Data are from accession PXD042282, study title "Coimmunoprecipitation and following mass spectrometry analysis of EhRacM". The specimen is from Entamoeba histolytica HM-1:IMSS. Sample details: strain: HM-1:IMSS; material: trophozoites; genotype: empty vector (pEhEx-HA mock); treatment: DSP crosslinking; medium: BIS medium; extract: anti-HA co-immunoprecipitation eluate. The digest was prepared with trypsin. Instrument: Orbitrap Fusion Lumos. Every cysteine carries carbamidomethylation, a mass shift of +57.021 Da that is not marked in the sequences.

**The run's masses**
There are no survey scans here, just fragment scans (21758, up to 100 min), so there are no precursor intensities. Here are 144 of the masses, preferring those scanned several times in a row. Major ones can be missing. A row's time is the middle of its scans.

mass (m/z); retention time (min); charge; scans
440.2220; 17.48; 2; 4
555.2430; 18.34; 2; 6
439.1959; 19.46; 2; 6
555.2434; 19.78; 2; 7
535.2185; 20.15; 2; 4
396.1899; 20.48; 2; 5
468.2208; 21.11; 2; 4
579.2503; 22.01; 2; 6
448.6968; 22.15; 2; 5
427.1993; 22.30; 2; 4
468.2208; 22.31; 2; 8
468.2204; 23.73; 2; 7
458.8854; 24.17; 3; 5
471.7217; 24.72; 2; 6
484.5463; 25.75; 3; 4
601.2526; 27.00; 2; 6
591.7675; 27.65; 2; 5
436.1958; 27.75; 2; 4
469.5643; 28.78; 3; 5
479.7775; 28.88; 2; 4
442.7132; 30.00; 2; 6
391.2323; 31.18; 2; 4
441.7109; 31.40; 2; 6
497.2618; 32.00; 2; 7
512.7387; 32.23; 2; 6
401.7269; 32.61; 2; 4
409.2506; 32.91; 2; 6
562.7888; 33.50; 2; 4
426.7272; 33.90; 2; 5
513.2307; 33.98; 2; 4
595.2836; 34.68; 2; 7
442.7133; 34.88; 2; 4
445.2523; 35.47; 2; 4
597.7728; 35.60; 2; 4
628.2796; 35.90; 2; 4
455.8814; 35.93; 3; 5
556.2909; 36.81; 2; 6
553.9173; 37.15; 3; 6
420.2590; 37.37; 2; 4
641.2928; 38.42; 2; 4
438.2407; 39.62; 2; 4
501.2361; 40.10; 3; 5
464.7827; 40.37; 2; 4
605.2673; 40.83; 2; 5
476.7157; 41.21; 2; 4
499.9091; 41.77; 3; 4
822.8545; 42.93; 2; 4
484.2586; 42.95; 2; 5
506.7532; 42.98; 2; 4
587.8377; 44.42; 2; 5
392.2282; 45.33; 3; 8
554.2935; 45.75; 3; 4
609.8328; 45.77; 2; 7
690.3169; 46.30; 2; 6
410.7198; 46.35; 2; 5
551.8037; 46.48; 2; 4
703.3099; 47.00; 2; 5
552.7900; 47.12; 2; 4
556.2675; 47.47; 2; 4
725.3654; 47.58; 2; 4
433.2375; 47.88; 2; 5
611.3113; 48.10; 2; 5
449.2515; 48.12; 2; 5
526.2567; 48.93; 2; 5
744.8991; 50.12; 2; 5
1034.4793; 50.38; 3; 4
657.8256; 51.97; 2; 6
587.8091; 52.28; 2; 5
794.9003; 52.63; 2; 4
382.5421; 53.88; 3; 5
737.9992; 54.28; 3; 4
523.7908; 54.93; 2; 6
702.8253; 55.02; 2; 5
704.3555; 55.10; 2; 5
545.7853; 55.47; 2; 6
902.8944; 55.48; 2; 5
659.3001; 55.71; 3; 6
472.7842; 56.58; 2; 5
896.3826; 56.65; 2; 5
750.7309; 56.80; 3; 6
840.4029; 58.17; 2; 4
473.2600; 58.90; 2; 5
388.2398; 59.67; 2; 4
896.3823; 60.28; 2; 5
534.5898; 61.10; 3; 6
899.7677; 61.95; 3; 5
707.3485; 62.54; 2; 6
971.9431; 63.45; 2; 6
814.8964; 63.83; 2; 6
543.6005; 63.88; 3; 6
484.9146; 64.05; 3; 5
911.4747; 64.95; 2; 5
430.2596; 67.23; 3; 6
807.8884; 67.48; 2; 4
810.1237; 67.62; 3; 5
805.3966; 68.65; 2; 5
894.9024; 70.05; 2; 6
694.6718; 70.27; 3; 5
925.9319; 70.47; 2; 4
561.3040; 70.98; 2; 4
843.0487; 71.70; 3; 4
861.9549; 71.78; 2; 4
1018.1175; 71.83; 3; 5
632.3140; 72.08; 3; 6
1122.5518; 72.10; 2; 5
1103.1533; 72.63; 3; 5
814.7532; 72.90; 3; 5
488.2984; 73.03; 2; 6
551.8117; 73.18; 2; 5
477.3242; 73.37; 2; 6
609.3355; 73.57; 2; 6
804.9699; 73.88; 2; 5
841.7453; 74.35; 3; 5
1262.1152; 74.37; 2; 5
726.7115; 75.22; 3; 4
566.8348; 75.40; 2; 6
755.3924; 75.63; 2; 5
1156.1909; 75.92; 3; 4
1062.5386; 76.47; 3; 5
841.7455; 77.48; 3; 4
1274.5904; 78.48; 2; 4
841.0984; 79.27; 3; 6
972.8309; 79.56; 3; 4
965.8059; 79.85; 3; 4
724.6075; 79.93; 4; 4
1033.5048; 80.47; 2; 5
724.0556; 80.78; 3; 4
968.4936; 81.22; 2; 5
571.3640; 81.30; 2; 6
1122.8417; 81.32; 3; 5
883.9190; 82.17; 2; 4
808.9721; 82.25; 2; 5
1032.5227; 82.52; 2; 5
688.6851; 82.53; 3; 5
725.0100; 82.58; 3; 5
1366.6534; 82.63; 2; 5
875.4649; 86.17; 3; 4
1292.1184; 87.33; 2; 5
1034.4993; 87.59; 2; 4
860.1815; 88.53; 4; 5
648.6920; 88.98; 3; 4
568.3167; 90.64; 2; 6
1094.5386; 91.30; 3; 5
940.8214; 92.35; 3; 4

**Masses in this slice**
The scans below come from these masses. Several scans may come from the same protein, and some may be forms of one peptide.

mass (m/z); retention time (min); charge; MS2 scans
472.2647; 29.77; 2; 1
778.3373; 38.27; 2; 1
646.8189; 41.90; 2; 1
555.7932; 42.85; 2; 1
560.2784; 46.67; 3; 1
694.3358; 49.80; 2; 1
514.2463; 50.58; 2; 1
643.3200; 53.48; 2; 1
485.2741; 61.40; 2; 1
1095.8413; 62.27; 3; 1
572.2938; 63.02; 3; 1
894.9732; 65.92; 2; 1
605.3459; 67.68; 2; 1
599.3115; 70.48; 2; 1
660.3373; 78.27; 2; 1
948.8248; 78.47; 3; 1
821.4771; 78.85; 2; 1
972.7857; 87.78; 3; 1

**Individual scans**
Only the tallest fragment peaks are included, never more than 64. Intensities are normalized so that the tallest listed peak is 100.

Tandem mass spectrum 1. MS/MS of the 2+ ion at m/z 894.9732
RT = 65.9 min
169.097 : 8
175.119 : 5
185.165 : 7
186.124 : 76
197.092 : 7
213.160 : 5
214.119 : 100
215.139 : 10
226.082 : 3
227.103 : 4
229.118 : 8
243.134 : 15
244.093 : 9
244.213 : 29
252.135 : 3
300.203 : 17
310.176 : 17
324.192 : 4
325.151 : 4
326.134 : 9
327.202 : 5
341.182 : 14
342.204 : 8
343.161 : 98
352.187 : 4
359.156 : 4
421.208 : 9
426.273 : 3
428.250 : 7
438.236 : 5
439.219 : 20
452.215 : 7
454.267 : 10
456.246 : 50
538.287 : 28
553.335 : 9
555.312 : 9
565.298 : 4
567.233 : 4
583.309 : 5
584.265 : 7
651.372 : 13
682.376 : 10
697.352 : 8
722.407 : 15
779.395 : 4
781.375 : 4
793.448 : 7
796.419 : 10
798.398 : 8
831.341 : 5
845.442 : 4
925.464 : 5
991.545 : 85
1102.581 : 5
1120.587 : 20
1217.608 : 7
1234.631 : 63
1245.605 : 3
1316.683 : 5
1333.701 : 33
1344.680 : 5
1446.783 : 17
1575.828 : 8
Candidates, best first:
1. NVELVNEPTAAIVEYK - confident
From: Heat shock protein 70, putative (EHI_198320, C4MA95)
Peak annotations:
214.119	b2
343.161	b3
991.545	y9
186.124	a2
1234.631	y11
456.246	b4
1333.701	y12
538.287	y4
1120.587	y10
439.219	y3
1446.783	y13
310.176	y2
243.134	EL internal
722.407	y6
341.182	PTAA internal
651.372	y5
454.267	PTAAI internal
215.139	EL-CO internal
553.335	PTAAIV internal
244.093	NE internal
555.312	b5
421.208	y3-H2O
326.134	b3-NH3
798.398	b7
1575.828	y14
342.204	VEL internal
229.118	VE internal
197.092	b2-NH3
1217.608	y11-NH3
428.250	a4
793.448	y7
185.165	LV-CO internal
327.202	LVN internal
213.160	LV internal
1102.581	y10-H2O
1316.683	y12-NH3
438.236	b4-H2O
324.192	VEL-H2O internal
781.375	b7-NH3
227.103	EP internal
325.151	b3-H2O
226.082	NE-H2O internal

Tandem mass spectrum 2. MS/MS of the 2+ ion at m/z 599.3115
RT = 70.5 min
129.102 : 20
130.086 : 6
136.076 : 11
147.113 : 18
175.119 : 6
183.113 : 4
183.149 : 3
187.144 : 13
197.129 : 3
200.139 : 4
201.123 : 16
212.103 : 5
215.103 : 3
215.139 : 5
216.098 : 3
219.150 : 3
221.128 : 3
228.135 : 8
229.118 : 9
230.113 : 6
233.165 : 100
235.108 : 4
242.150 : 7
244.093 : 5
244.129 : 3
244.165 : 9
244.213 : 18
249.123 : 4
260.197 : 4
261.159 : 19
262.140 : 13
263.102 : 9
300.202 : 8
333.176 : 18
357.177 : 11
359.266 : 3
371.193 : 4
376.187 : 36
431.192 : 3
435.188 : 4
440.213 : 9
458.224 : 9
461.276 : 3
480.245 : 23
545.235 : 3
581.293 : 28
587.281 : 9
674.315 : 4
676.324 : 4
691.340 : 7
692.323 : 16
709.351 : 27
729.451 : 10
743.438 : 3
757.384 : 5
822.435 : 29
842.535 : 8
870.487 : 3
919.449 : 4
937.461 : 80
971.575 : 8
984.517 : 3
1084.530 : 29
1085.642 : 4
Candidates, best first:
1. LFDIQTFADK - confident
From: Heat shock protein 70, putative (EHI_198320, C4MA95)
Peak annotations:
233.165	a2
937.461	y8
376.187	b3
1084.530	y9
822.435	y7
581.293	y5
709.351	y6
480.245	y4
129.102	y1-H2O
261.159	b2
333.176	y3
147.113	y1
201.123	DI-CO internal
692.323	y6-NH3
262.140	y2
357.177	DIQ internal
263.102	FD internal
229.118	DI internal
458.224	DIQT internal
691.340	y6-H2O
242.150	IQ internal
130.086	y1-NH3
230.113	QT internal
212.103	QT-H2O internal
919.449	b8-NH3
435.188	TFAD internal
235.108	FD-CO internal
249.123	TF internal
221.128	TF-CO internal
244.129	y2-H2O

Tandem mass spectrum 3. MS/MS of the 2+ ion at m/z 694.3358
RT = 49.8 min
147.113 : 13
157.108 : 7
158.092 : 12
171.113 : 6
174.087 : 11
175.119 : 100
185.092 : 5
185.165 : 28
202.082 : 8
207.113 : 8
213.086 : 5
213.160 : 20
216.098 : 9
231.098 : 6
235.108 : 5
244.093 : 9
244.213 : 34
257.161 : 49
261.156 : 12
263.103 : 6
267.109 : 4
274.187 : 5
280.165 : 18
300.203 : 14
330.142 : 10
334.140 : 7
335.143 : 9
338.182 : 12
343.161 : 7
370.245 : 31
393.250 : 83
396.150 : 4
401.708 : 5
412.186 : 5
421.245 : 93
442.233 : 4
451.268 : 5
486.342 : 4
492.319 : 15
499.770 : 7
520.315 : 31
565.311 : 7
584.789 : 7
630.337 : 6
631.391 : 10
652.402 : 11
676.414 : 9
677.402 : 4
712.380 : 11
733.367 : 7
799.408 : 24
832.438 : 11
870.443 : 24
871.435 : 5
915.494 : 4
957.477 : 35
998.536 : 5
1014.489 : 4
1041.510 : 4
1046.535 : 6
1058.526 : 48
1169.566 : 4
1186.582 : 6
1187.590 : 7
Candidates, best first:
1. NSQTSASFNIYR - confident
From: Heat shock protein 70, putative (EHI_198320, C4MA95)
Peak annotations:
175.119	y1
1058.526	y9
957.477	y8
799.408	y6
870.443	y7
338.182	y2
158.092	y1-NH3
174.087	a2
712.380	y5
330.142	b3
202.082	b2
1187.590	y10 M+1
157.108	y1-H2O
584.789	y10-H2O++
565.311	y4
1186.582	y10
451.268	y3
1169.566	y10-NH3
1041.510	y9-NH3

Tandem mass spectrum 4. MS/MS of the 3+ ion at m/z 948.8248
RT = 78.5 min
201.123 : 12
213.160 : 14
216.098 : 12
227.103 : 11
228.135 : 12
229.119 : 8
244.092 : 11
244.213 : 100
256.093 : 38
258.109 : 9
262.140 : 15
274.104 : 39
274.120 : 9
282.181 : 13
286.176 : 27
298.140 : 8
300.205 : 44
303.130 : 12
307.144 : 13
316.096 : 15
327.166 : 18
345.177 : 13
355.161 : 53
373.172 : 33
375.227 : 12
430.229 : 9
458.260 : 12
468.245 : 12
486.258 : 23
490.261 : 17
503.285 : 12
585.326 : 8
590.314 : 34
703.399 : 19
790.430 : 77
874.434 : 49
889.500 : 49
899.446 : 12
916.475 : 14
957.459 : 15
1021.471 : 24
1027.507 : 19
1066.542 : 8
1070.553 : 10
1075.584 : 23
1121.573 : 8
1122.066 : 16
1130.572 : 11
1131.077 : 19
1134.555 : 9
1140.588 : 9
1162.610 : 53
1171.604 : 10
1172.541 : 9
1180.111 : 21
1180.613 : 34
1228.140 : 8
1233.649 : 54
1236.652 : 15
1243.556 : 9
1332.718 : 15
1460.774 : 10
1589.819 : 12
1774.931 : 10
Candidates, best first:
1. GESVIVQDELGKEQVASWVSLSQLDK - confident
From: Heat shock protein 70, putative (EHI_198320, C4MA95)
Peak annotations:
790.430	y7
1233.649	y11
1162.610	y10
355.161	b4-H2O
889.500	y8
274.104	b3
256.093	b3-H2O
590.314	y5
1180.613	y21++ M+1
373.172	b4
1075.584	y9
486.258	b5
1180.111	y21++
1131.077	y20++ M+1
703.399	y6
1122.066	y20-NH3++
262.140	y2
1236.652	y22++
957.459	b9
1332.718	y12
213.160	VI internal
345.177	a4
458.260	a5
503.285	y4
228.135	VQ internal
1589.819	y14
468.245	b5-H2O
375.227	y3
216.098	SQ internal
201.123	SL internal
1130.572	y20++
244.092	QD internal
1171.604	b22++
1774.931	y16
1460.774	y13
258.109	EQ internal
274.120	SW internal
1121.573	y20-H2O++
229.119	LD internal
585.326	b6
1066.542	y19++
1228.140	y22-NH3++

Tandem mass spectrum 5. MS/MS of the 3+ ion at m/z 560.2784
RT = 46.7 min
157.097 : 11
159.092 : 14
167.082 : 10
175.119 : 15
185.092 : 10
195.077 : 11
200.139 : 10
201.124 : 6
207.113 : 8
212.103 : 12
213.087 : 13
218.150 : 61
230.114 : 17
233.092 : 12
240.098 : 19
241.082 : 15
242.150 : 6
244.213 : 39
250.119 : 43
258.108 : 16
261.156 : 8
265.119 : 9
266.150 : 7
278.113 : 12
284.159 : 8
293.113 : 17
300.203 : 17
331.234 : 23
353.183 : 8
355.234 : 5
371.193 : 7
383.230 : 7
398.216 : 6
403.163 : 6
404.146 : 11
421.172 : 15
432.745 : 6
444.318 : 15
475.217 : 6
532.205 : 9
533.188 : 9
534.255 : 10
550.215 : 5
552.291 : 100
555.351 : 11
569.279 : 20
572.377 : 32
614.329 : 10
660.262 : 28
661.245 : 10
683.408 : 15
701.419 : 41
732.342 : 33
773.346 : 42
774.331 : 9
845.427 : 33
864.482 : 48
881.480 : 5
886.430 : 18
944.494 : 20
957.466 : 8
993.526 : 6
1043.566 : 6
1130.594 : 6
Candidates, best first:
1. NYSSPSVVLYGNHGGK - confident
From: dolichyl-diphosphooligosaccharide--protein glycotransferase (EHI_011940, C4LTI8)
Peak annotations:
250.119	a2
845.427	y8
732.342	y7
944.494	y9
569.279	y6
278.113	b2
614.329	y12++
532.205	b5-NH3
261.156	y3
398.216	y4
1043.566	y10
1130.594	y11

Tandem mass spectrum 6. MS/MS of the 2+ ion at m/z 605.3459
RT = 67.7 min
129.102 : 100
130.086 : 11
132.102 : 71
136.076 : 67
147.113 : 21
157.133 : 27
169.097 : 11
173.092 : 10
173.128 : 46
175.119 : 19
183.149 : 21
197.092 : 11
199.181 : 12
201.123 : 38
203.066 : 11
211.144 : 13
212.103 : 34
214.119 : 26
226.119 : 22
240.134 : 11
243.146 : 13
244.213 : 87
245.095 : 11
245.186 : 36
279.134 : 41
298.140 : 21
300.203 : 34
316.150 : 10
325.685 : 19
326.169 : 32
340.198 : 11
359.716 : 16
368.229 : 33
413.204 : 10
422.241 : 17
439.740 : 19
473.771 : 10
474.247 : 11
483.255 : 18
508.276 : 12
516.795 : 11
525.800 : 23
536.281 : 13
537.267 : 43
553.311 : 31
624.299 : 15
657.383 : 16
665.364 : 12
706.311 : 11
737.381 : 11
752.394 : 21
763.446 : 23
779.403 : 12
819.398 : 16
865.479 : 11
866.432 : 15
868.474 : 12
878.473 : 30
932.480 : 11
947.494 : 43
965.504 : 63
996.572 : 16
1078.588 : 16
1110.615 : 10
Candidates, best first:
1. VNKPNPIDSLL - confident
From: dolichyl-diphosphooligosaccharide--protein glycotransferase (EHI_011940, C4LTI8)
Peak annotations:
132.102	y1
965.504	b9
537.267	PNPID internal
947.494	b9-H2O
245.186	y2
326.169	PID internal
553.311	b5
878.473	b8
214.119	b2
763.446	b7
298.140	IDS-H2O internal
439.740	b8++
325.685	b6++
483.255	b9++
422.241	b4-NH3
996.572	y9
657.383	y6
1078.588	b10
624.299	PNPIDS internal
536.281	b5-NH3
868.474	y8
340.198	NKP internal
474.247	b9-H2O++
197.092	b2-NH3
1110.615	y10
413.204	PIDS internal
316.150	IDS internal

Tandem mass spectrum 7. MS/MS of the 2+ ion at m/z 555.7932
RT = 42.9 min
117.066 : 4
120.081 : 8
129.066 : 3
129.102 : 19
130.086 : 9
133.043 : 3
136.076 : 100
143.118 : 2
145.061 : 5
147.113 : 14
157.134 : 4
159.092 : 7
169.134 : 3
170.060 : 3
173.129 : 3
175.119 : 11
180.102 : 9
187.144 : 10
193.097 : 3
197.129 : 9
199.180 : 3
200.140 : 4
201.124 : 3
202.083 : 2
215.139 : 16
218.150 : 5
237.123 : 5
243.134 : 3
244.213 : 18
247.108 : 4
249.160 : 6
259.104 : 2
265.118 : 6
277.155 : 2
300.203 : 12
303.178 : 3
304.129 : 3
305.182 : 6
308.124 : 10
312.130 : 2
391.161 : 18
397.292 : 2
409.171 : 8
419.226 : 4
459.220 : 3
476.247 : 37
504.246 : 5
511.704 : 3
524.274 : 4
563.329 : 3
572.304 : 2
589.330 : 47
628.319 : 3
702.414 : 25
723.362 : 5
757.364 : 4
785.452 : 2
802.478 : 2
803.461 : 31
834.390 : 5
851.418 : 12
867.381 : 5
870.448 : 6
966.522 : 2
Candidates, best first:
1. SGYTIIGNSAK - confident
From: Heat shock protein 70, putative (EHI_198320, C4MA95)
Peak annotations:
136.076	immonium Y
589.330	y6
476.247	y5
803.461	y8
702.414	y7
129.102	y1-H2O
391.161	b4-H2O
215.139	TI internal
147.113	y1
308.124	b3
187.144	TI-CO internal
130.086	y1-NH3
197.129	TI-H2O internal
409.171	b4
305.182	y3
265.118	YT internal
504.246	b5-H2O
218.150	y2
145.061	b2
237.123	YT-CO internal
247.108	YT-H2O internal
419.226	y4
117.066	a2
200.140	y2-H2O
201.124	y2-NH3
459.220	y5-NH3
785.452	y8-H2O
202.083	NS internal
572.304	y6-NH3
259.104	GNS internal
966.522	y9

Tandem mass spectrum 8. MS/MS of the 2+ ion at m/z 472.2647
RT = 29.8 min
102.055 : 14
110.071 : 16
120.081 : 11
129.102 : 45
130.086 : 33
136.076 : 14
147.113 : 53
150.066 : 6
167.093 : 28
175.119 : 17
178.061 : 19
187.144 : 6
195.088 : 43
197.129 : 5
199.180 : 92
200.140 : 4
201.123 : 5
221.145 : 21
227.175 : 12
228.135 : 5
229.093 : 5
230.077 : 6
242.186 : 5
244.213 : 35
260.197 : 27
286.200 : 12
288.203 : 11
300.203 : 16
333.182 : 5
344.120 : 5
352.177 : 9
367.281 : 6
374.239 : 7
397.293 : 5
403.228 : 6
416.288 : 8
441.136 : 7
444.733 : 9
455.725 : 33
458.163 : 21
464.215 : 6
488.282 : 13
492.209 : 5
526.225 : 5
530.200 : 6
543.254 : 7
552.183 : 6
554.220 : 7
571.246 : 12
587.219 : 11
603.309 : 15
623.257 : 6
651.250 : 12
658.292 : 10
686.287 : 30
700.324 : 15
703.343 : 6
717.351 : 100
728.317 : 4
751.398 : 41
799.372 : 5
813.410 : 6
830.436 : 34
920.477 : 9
Candidates, best first:
1. IINDNNIK - confident
From: Heat shock protein 70, putative (EHI_198320, C4MA95)
Peak annotations:
717.351	y6
199.180	a2
147.113	y1
129.102	y1-H2O
830.436	y7
130.086	y1-NH3
260.197	y2
458.163	NDNN internal
700.324	y6-NH3
603.309	y5
488.282	y4
227.175	b2
374.239	y3
813.410	y7-NH3
242.186	y2-H2O
344.120	NDN internal

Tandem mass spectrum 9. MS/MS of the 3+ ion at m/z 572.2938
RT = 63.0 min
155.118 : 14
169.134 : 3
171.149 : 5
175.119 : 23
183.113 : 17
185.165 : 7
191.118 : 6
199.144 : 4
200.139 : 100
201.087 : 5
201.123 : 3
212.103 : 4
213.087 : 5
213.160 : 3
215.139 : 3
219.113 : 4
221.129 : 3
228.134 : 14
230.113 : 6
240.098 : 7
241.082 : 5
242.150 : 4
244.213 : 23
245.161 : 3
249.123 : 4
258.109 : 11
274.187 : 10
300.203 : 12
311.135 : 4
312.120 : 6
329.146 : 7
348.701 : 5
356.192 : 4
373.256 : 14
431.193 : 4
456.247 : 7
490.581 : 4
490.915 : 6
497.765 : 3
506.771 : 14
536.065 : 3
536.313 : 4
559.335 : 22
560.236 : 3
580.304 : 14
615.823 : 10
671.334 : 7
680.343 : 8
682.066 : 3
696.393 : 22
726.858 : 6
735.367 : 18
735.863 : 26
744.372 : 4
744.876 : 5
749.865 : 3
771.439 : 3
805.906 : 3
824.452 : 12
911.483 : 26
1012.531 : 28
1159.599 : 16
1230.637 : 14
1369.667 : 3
Candidates, best first:
1. NIQEAFTSQHWVVR - confident
From: dolichyl-diphosphooligosaccharide--protein glycotransferase (EHI_011940, C4LTI8)
Peak annotations:
200.139	a2
1012.531	y8
911.483	y7
735.863	y12-NH3++
175.119	y1
696.393	y5
559.335	y4
735.367	y12-H2O++
1159.599	y9
506.771	y8++
228.134	b2
373.256	y3
1230.637	y10
580.304	y9++
824.452	y6
258.109	QE internal
615.823	y10++
274.187	y2
680.343	y11++
329.146	QEA internal
456.247	y7++
240.098	QE-H2O internal
671.334	y11-H2O++
230.113	QE-CO internal
191.118	AF-CO internal
171.149	VV-CO internal
348.701	y5++
201.087	EA internal
744.876	y12++ M+1
199.144	VV internal
311.135	QEA-H2O internal
219.113	AF internal
249.123	FT internal
242.150	IQ internal
744.372	y12++
356.192	b3
221.129	FT-CO internal
497.765	y8-H2O++

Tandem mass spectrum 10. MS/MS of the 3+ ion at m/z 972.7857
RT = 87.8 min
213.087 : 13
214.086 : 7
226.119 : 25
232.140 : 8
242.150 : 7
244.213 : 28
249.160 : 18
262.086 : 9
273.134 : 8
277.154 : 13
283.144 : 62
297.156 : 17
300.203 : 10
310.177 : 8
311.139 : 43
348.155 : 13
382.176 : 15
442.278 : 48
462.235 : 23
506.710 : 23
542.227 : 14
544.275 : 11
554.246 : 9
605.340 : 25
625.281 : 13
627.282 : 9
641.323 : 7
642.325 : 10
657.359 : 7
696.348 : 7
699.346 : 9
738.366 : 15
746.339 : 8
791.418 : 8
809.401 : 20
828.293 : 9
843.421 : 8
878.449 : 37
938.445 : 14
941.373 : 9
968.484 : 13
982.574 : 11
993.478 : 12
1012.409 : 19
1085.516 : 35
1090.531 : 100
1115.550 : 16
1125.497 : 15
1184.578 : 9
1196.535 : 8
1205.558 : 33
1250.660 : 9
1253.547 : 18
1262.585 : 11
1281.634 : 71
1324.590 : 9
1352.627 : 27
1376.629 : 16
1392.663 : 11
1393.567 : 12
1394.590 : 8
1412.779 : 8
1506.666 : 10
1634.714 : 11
Candidates, best first:
1. YLVEHGPTAFM[+15.9949]NWFDPDSWYPLGR picked at isotope +2 - confident
From: dolichyl-diphosphooligosaccharide--protein glycotransferase (EHI_011940, C4LTI8)
Peak annotations:
1090.531	y9
442.278	y4
878.449	y7
1205.558	y10
1352.627	y11
605.340	y5
249.160	a2
1115.550	b10
1376.629	b12
277.154	b2
968.484	b9
993.478	y8
1262.585	b11
642.325	b5
699.346	b6
791.418	y6
1196.535	y20-H2O++
232.140	y2

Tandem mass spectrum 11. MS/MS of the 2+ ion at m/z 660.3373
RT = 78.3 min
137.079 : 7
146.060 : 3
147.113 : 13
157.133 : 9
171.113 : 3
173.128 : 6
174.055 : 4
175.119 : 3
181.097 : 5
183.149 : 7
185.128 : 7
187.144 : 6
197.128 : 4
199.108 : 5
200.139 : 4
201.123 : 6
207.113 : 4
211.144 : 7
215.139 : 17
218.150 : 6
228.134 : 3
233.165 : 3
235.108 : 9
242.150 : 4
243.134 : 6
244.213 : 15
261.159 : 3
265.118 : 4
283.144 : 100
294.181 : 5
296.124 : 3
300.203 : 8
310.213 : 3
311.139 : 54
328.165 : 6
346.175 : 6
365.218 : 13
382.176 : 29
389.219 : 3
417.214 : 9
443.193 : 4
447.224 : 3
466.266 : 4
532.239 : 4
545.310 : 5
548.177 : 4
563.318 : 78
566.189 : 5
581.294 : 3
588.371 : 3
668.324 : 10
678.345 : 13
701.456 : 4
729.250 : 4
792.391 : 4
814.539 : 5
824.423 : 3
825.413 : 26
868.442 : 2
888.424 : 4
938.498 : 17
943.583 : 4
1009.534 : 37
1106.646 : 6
Candidates, best first:
1. FYALFDPTFAK - confident
From: dolichyl-diphosphooligosaccharide--protein glycotransferase (EHI_011940, C4LTI8)
Peak annotations:
283.144	a2
563.318	y5
311.139	b2
1009.534	y9
382.176	b3
825.413	y7
938.498	y8
678.345	y6
365.218	y3
147.113	y1
157.133	AL-CO internal
417.214	PTFA internal
235.108	YA internal
185.128	AL internal
218.150	y2
328.165	PTF-H2O internal
201.123	y2-NH3
346.175	PTF internal
181.097	PT-H2O internal
545.310	y5-H2O
199.108	PT internal
466.266	y4
207.113	YA-CO internal
200.139	y2-H2O
447.224	ALFD internal
171.113	PT-CO internal
233.165	LF-CO internal
261.159	LF internal

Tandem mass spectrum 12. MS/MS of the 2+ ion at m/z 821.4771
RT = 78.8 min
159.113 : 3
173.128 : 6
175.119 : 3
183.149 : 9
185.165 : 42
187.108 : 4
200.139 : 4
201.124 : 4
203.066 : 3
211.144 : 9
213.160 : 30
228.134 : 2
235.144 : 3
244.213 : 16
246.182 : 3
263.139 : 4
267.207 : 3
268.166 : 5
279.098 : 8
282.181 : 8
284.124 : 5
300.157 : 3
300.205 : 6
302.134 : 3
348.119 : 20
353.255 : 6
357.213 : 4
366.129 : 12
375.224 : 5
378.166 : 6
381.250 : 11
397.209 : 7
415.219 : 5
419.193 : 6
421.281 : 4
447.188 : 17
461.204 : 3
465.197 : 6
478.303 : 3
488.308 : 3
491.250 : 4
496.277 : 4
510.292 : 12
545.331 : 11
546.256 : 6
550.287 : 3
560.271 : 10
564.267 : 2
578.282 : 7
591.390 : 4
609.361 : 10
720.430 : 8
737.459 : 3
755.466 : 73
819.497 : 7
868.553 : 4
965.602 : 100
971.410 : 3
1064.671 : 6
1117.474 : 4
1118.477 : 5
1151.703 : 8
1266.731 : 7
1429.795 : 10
Candidates, best first:
1. IVYDSVPIPIGIEVK - confident
From: Heat shock protein 70, putative (EHI_198320, C4MA95)
Peak annotations:
965.602	y9
755.466	y7
185.165	a2
213.160	b2
348.119	YDS-H2O internal
366.129	YDS internal
510.292	PIGIE internal
545.331	y5
381.250	IPIG internal
1429.795	y13
609.361	PIGIEV internal
560.271	b5-H2O
183.149	PI-CO internal
211.144	PI internal
279.098	YD internal
1151.703	y11
578.282	b5
1266.731	y12
465.197	VYDS internal
378.166	VYD internal
1064.671	y10
284.124	DSV-H2O internal
268.166	PIG internal
375.224	y3
591.390	PIPIGI internal
491.250	b4
421.281	PIPI internal
187.108	SV internal
263.139	VY internal
357.213	y3-H2O
868.553	y8
478.303	PIPIG internal
246.182	y2
159.113	SV-CO internal
550.287	a5
235.144	VY-CO internal
737.459	y7-H2O
203.066	DS internal
488.308	y4
300.157	GIE internal
302.134	DSV internal

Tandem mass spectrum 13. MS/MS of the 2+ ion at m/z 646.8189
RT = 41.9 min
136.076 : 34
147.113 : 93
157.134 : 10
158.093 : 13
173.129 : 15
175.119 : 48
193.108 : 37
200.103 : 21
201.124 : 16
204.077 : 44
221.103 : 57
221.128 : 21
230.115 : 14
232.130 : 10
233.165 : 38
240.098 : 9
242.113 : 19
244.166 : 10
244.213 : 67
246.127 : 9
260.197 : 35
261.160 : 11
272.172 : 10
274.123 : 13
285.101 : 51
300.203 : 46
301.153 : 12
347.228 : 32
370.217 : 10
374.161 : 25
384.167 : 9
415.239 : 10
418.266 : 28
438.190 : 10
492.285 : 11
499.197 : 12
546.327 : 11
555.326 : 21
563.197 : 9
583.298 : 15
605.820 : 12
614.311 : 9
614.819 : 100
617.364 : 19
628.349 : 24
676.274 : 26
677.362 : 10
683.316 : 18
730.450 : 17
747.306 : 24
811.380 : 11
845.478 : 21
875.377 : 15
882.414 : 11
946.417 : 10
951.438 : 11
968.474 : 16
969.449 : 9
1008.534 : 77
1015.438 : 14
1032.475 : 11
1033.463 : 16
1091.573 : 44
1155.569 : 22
Candidates, best first:
1. HM[+15.9949]YDIAQASLK - confident
From: Heat shock protein 70, putative (EHI_198320, C4MA95)
Peak annotations:
614.819	precursor-CH4SO++
147.113	y1
1008.534	y9
221.103	b2-CH4SO
285.101	b2
1091.573	y10-CH4SO
260.197	y2
136.076	immonium Y
347.228	y3
418.266	y4
676.274	b5
374.161	b6++
747.306	b6
1155.569	y10
845.478	y8
617.364	y6
683.316	b6-CH4SO
730.450	y7
875.377	b7
1015.438	b9-H2O
499.197	b4-CH4SO
811.380	b7-CH4SO
882.414	b8-CH4SO
546.327	y5
438.190	b7++
946.417	b8
563.197	b4
969.449	b9-CH4SO
384.167	b3-CH4SO

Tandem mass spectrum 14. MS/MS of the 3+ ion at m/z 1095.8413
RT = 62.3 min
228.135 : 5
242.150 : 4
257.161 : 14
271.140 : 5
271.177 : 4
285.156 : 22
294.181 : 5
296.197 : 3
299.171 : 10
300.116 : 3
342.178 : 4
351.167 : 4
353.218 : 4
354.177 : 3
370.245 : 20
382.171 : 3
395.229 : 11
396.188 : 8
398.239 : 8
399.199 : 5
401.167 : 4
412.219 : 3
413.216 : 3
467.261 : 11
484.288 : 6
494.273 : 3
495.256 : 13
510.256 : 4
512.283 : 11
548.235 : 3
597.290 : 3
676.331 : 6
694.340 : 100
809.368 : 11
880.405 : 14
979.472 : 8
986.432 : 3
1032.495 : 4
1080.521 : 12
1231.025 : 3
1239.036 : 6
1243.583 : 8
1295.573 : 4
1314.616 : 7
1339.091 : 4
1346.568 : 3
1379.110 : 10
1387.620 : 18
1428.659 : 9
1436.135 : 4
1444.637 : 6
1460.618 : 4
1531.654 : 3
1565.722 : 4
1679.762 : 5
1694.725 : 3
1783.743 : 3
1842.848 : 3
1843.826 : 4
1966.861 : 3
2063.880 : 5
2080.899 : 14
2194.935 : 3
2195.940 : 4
Candidates, best first:
1. IGAGVNPSLNENNYYNHNAYTVADPSDTFK - confident
From: dolichyl-diphosphooligosaccharide--protein glycotransferase (EHI_011940, C4LTI8)
Peak annotations:
694.340	y6
285.156	GAGV internal
370.245	a5
1387.620	y24++
880.405	y8
495.256	b6-NH3
1080.521	y10
809.368	y7
512.283	b6
395.229	y3
299.171	b4
1379.110	y24-NH3++
1428.659	y13
979.472	y9
1243.583	y11
398.239	b5
1314.616	y12
676.331	y6-H2O
484.288	a6
1239.036	y21++
1444.637	y25++
294.181	y2
228.135	LN internal
1679.762	y15
271.140	GVN internal
401.167	PSDT internal
1295.573	y22++
1565.722	y14
271.177	a4
1339.091	y23++
510.256	y4
242.150	b3
1436.135	y25-NH3++
342.178	AGVN internal
300.116	DPS internal
548.235	PSDTF internal
494.273	b6-H2O
597.290	y5
412.219	NPSL internal

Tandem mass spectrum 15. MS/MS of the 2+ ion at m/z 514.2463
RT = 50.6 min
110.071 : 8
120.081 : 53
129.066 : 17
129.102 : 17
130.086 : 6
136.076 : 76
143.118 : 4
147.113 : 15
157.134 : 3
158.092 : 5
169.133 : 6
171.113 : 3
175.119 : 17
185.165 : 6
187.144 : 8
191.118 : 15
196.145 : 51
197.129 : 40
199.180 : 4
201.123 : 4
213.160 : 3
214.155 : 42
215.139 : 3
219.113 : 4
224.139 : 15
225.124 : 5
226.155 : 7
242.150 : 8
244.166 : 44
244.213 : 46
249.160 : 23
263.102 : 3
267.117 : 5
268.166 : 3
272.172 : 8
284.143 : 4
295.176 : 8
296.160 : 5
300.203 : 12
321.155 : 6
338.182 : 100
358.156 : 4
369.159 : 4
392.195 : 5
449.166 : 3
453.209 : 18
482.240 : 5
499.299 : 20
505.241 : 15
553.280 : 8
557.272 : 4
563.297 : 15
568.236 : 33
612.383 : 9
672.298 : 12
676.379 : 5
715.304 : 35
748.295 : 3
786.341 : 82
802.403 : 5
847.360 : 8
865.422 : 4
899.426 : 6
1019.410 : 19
Candidates, best first:
1. QIAFDDYR - confident
From: dolichyl-diphosphooligosaccharide--protein glycotransferase (EHI_011940, C4LTI8)
Peak annotations:
338.182	y2
786.341	y6
136.076	immonium Y
120.081	immonium F
214.155	a2
715.304	y5
568.236	y4
453.209	y3
175.119	y1
191.118	AF-CO internal
224.139	b2-H2O
505.241	precursor-H2O++
672.298	b6-H2O
242.150	b2
295.176	b3-H2O
321.155	y2-NH3
899.426	y7
158.092	y1-NH3
225.124	b2-NH3
296.160	b3-NH3
219.113	AF internal
557.272	b5-H2O
358.156	y5++
263.102	FD internal
449.166	AFDD internal

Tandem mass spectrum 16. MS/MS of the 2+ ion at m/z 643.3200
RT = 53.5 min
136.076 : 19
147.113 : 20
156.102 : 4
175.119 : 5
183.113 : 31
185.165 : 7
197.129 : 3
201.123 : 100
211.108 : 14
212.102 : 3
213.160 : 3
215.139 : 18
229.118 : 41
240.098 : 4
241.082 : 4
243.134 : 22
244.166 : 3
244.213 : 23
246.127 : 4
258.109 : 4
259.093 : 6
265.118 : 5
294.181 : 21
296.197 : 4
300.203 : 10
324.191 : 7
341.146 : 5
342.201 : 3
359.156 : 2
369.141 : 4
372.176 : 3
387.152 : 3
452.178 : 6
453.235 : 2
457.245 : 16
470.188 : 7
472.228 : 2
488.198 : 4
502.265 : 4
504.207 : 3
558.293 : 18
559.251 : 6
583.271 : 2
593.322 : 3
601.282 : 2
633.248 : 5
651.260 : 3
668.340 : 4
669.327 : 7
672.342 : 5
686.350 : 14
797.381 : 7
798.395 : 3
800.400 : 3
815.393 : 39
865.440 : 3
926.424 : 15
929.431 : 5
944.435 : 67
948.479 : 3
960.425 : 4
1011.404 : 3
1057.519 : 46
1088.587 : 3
Candidates, best first:
1. EVIEEQTYFK - confident
From: dolichyl-diphosphooligosaccharide--protein glycotransferase (EHI_011940, C4LTI8)
Peak annotations:
201.123	a2
944.435	y7
1057.519	y8
229.118	b2
815.393	y6
243.134	IE internal
294.181	y2
147.113	y1
136.076	immonium Y
558.293	y4
215.139	IE-CO internal
457.245	y3
926.424	y7-H2O
686.350	y5
211.108	b2-H2O
669.327	y5-NH3
185.165	VI-CO internal
797.381	y6-H2O
324.191	b3-H2O
259.093	EE internal
341.146	EQT-H2O internal
265.118	TY internal
258.109	EQ internal
369.141	EEQ-H2O internal
241.082	EE-H2O internal
488.198	EEQT internal
668.340	y5-H2O
240.098	EQ-H2O internal
387.152	EEQ internal
213.160	VI internal
372.176	IEE internal
342.201	b3
359.156	EQT internal
453.235	b4-H2O

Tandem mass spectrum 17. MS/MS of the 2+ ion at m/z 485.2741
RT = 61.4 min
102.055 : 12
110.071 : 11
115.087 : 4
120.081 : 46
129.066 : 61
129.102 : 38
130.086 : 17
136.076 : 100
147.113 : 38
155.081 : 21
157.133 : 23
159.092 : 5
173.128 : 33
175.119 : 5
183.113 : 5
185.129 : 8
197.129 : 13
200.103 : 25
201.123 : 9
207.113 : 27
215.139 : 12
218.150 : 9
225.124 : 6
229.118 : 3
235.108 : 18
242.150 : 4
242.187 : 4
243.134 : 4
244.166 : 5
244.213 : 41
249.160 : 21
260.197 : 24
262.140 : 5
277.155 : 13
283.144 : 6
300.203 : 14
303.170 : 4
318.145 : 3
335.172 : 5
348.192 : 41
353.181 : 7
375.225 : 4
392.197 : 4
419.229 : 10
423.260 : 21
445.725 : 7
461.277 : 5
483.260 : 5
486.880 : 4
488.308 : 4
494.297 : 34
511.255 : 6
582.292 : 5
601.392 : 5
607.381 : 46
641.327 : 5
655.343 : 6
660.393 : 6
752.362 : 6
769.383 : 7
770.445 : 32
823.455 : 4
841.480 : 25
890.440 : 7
Candidates, best first:
1. GAAYLAYLK - confident
From: Heat shock protein 70, putative (EHI_198320, C4MA95)
Peak annotations:
136.076	immonium Y
129.066	b2
607.381	y5
348.192	AYL internal
129.102	y1-H2O
147.113	y1
494.297	y4
770.445	y6
207.113	AY-CO internal
200.103	b3
841.480	y7
260.197	y2
157.133	LA-CO internal
423.260	y3
249.160	YL-CO internal
235.108	AY internal
130.086	y1-NH3
277.155	YL internal
419.229	AAYL internal
185.129	LA internal
511.255	YLAY internal
461.277	LAYL internal
242.187	y2-H2O

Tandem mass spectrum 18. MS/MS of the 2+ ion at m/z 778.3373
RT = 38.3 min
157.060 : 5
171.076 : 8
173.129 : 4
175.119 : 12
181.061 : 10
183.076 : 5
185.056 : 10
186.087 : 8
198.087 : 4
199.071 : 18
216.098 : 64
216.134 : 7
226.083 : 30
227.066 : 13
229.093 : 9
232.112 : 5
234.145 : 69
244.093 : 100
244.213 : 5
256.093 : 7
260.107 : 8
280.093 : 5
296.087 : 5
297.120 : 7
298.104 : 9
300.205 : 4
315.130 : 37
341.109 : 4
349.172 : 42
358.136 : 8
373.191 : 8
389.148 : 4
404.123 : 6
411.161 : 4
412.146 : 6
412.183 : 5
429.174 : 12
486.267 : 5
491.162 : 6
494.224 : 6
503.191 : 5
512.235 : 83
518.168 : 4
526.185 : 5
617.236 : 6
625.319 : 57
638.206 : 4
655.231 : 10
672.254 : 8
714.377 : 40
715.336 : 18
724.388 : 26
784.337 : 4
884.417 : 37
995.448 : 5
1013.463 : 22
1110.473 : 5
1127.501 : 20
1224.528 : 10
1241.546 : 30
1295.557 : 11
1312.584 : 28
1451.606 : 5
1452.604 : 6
Candidates, best first:
1. NEANNECVIYDSK - confident
From: Heat shock protein 70, putative (EHI_198320, C4MA95)
Peak annotations:
244.093	b2
512.235	y4
234.145	y2
216.098	a2
625.319	y5
349.172	y3
884.417	y7
315.130	b3
226.083	b2-H2O
1241.546	y10
1312.584	y11
724.388	y6
1013.463	y8
1127.501	y9
227.066	b2-NH3
429.174	b4
1295.557	y11-NH3
1224.528	y10-NH3
655.231	b6-NH3
298.104	b3-NH3
229.093	NN internal
260.107	CV internal
672.254	b6
373.191	CVI internal
186.087	AN internal
358.136	NNE internal
216.134	y2-H2O
297.120	b3-H2O
494.224	y4-H2O
412.146	b4-NH3
404.123	NEC internal
1110.473	y9-NH3
503.191	NECV internal
995.448	y8-H2O
232.112	CV-CO internal
526.185	b5-NH3
518.168	NNEC internal
411.161	b4-H2O
389.148	ECV internal

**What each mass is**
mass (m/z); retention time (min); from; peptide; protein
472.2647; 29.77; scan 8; IINDNNIK; Heat shock protein 70, putative (C4MA95)
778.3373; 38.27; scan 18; NEANNECVIYDSK; Heat shock protein 70, putative (C4MA95)
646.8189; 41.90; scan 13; HM[+15.9949]YDIAQASLK; Heat shock protein 70, putative (C4MA95)
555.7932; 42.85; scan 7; SGYTIIGNSAK; Heat shock protein 70, putative (C4MA95)
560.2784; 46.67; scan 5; NYSSPSVVLYGNHGGK; dolichyl-diphosphooligosaccharide--protein glycotransferase (C4LTI8)
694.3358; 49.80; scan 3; NSQTSASFNIYR; Heat shock protein 70, putative (C4MA95)
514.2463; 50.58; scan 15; QIAFDDYR; dolichyl-diphosphooligosaccharide--protein glycotransferase (C4LTI8)
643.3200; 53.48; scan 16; EVIEEQTYFK; dolichyl-diphosphooligosaccharide--protein glycotransferase (C4LTI8)
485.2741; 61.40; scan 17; GAAYLAYLK; Heat shock protein 70, putative (C4MA95)
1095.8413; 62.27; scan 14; IGAGVNPSLNENNYYNHNAYTVADPSDTFK; dolichyl-diphosphooligosaccharide--protein glycotransferase (C4LTI8)
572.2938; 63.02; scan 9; NIQEAFTSQHWVVR; dolichyl-diphosphooligosaccharide--protein glycotransferase (C4LTI8)
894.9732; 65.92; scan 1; NVELVNEPTAAIVEYK; Heat shock protein 70, putative (C4MA95)
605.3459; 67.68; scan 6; VNKPNPIDSLL; dolichyl-diphosphooligosaccharide--protein glycotransferase (C4LTI8)
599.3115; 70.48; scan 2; LFDIQTFADK; Heat shock protein 70, putative (C4MA95)
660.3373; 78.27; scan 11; FYALFDPTFAK; dolichyl-diphosphooligosaccharide--protein glycotransferase (C4LTI8)
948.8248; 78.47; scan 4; GESVIVQDELGKEQVASWVSLSQLDK; Heat shock protein 70, putative (C4MA95)
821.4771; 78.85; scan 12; IVYDSVPIPIGIEVK; Heat shock protein 70, putative (C4MA95)
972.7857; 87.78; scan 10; YLVEHGPTAFM[+15.9949]NWFDPDSWYPLGR picked at isotope +2; dolichyl-diphosphooligosaccharide--protein glycotransferase (C4LTI8)

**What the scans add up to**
- Scans 1, 2, 3, 4, 7, 8, 12, 13, 17 and 18: 10 peptides of Heat shock protein 70, putative (EHI_198320, C4MA95). These scans cover residues 29-78, 135-145, 179-194, 224-231, 384-393, 404-412, 421-435 and 463-474 of its 558 residues.
- Scans 5, 6, 9, 10, 11, 14, 15 and 16: 8 peptides of dolichyl-diphosphooligosaccharide--protein glycotransferase (EHI_011940, C4LTI8). These scans cover residues 53-76, 324-334, 507-530, 626-655, 684-707 and 711-721 of its 721 residues.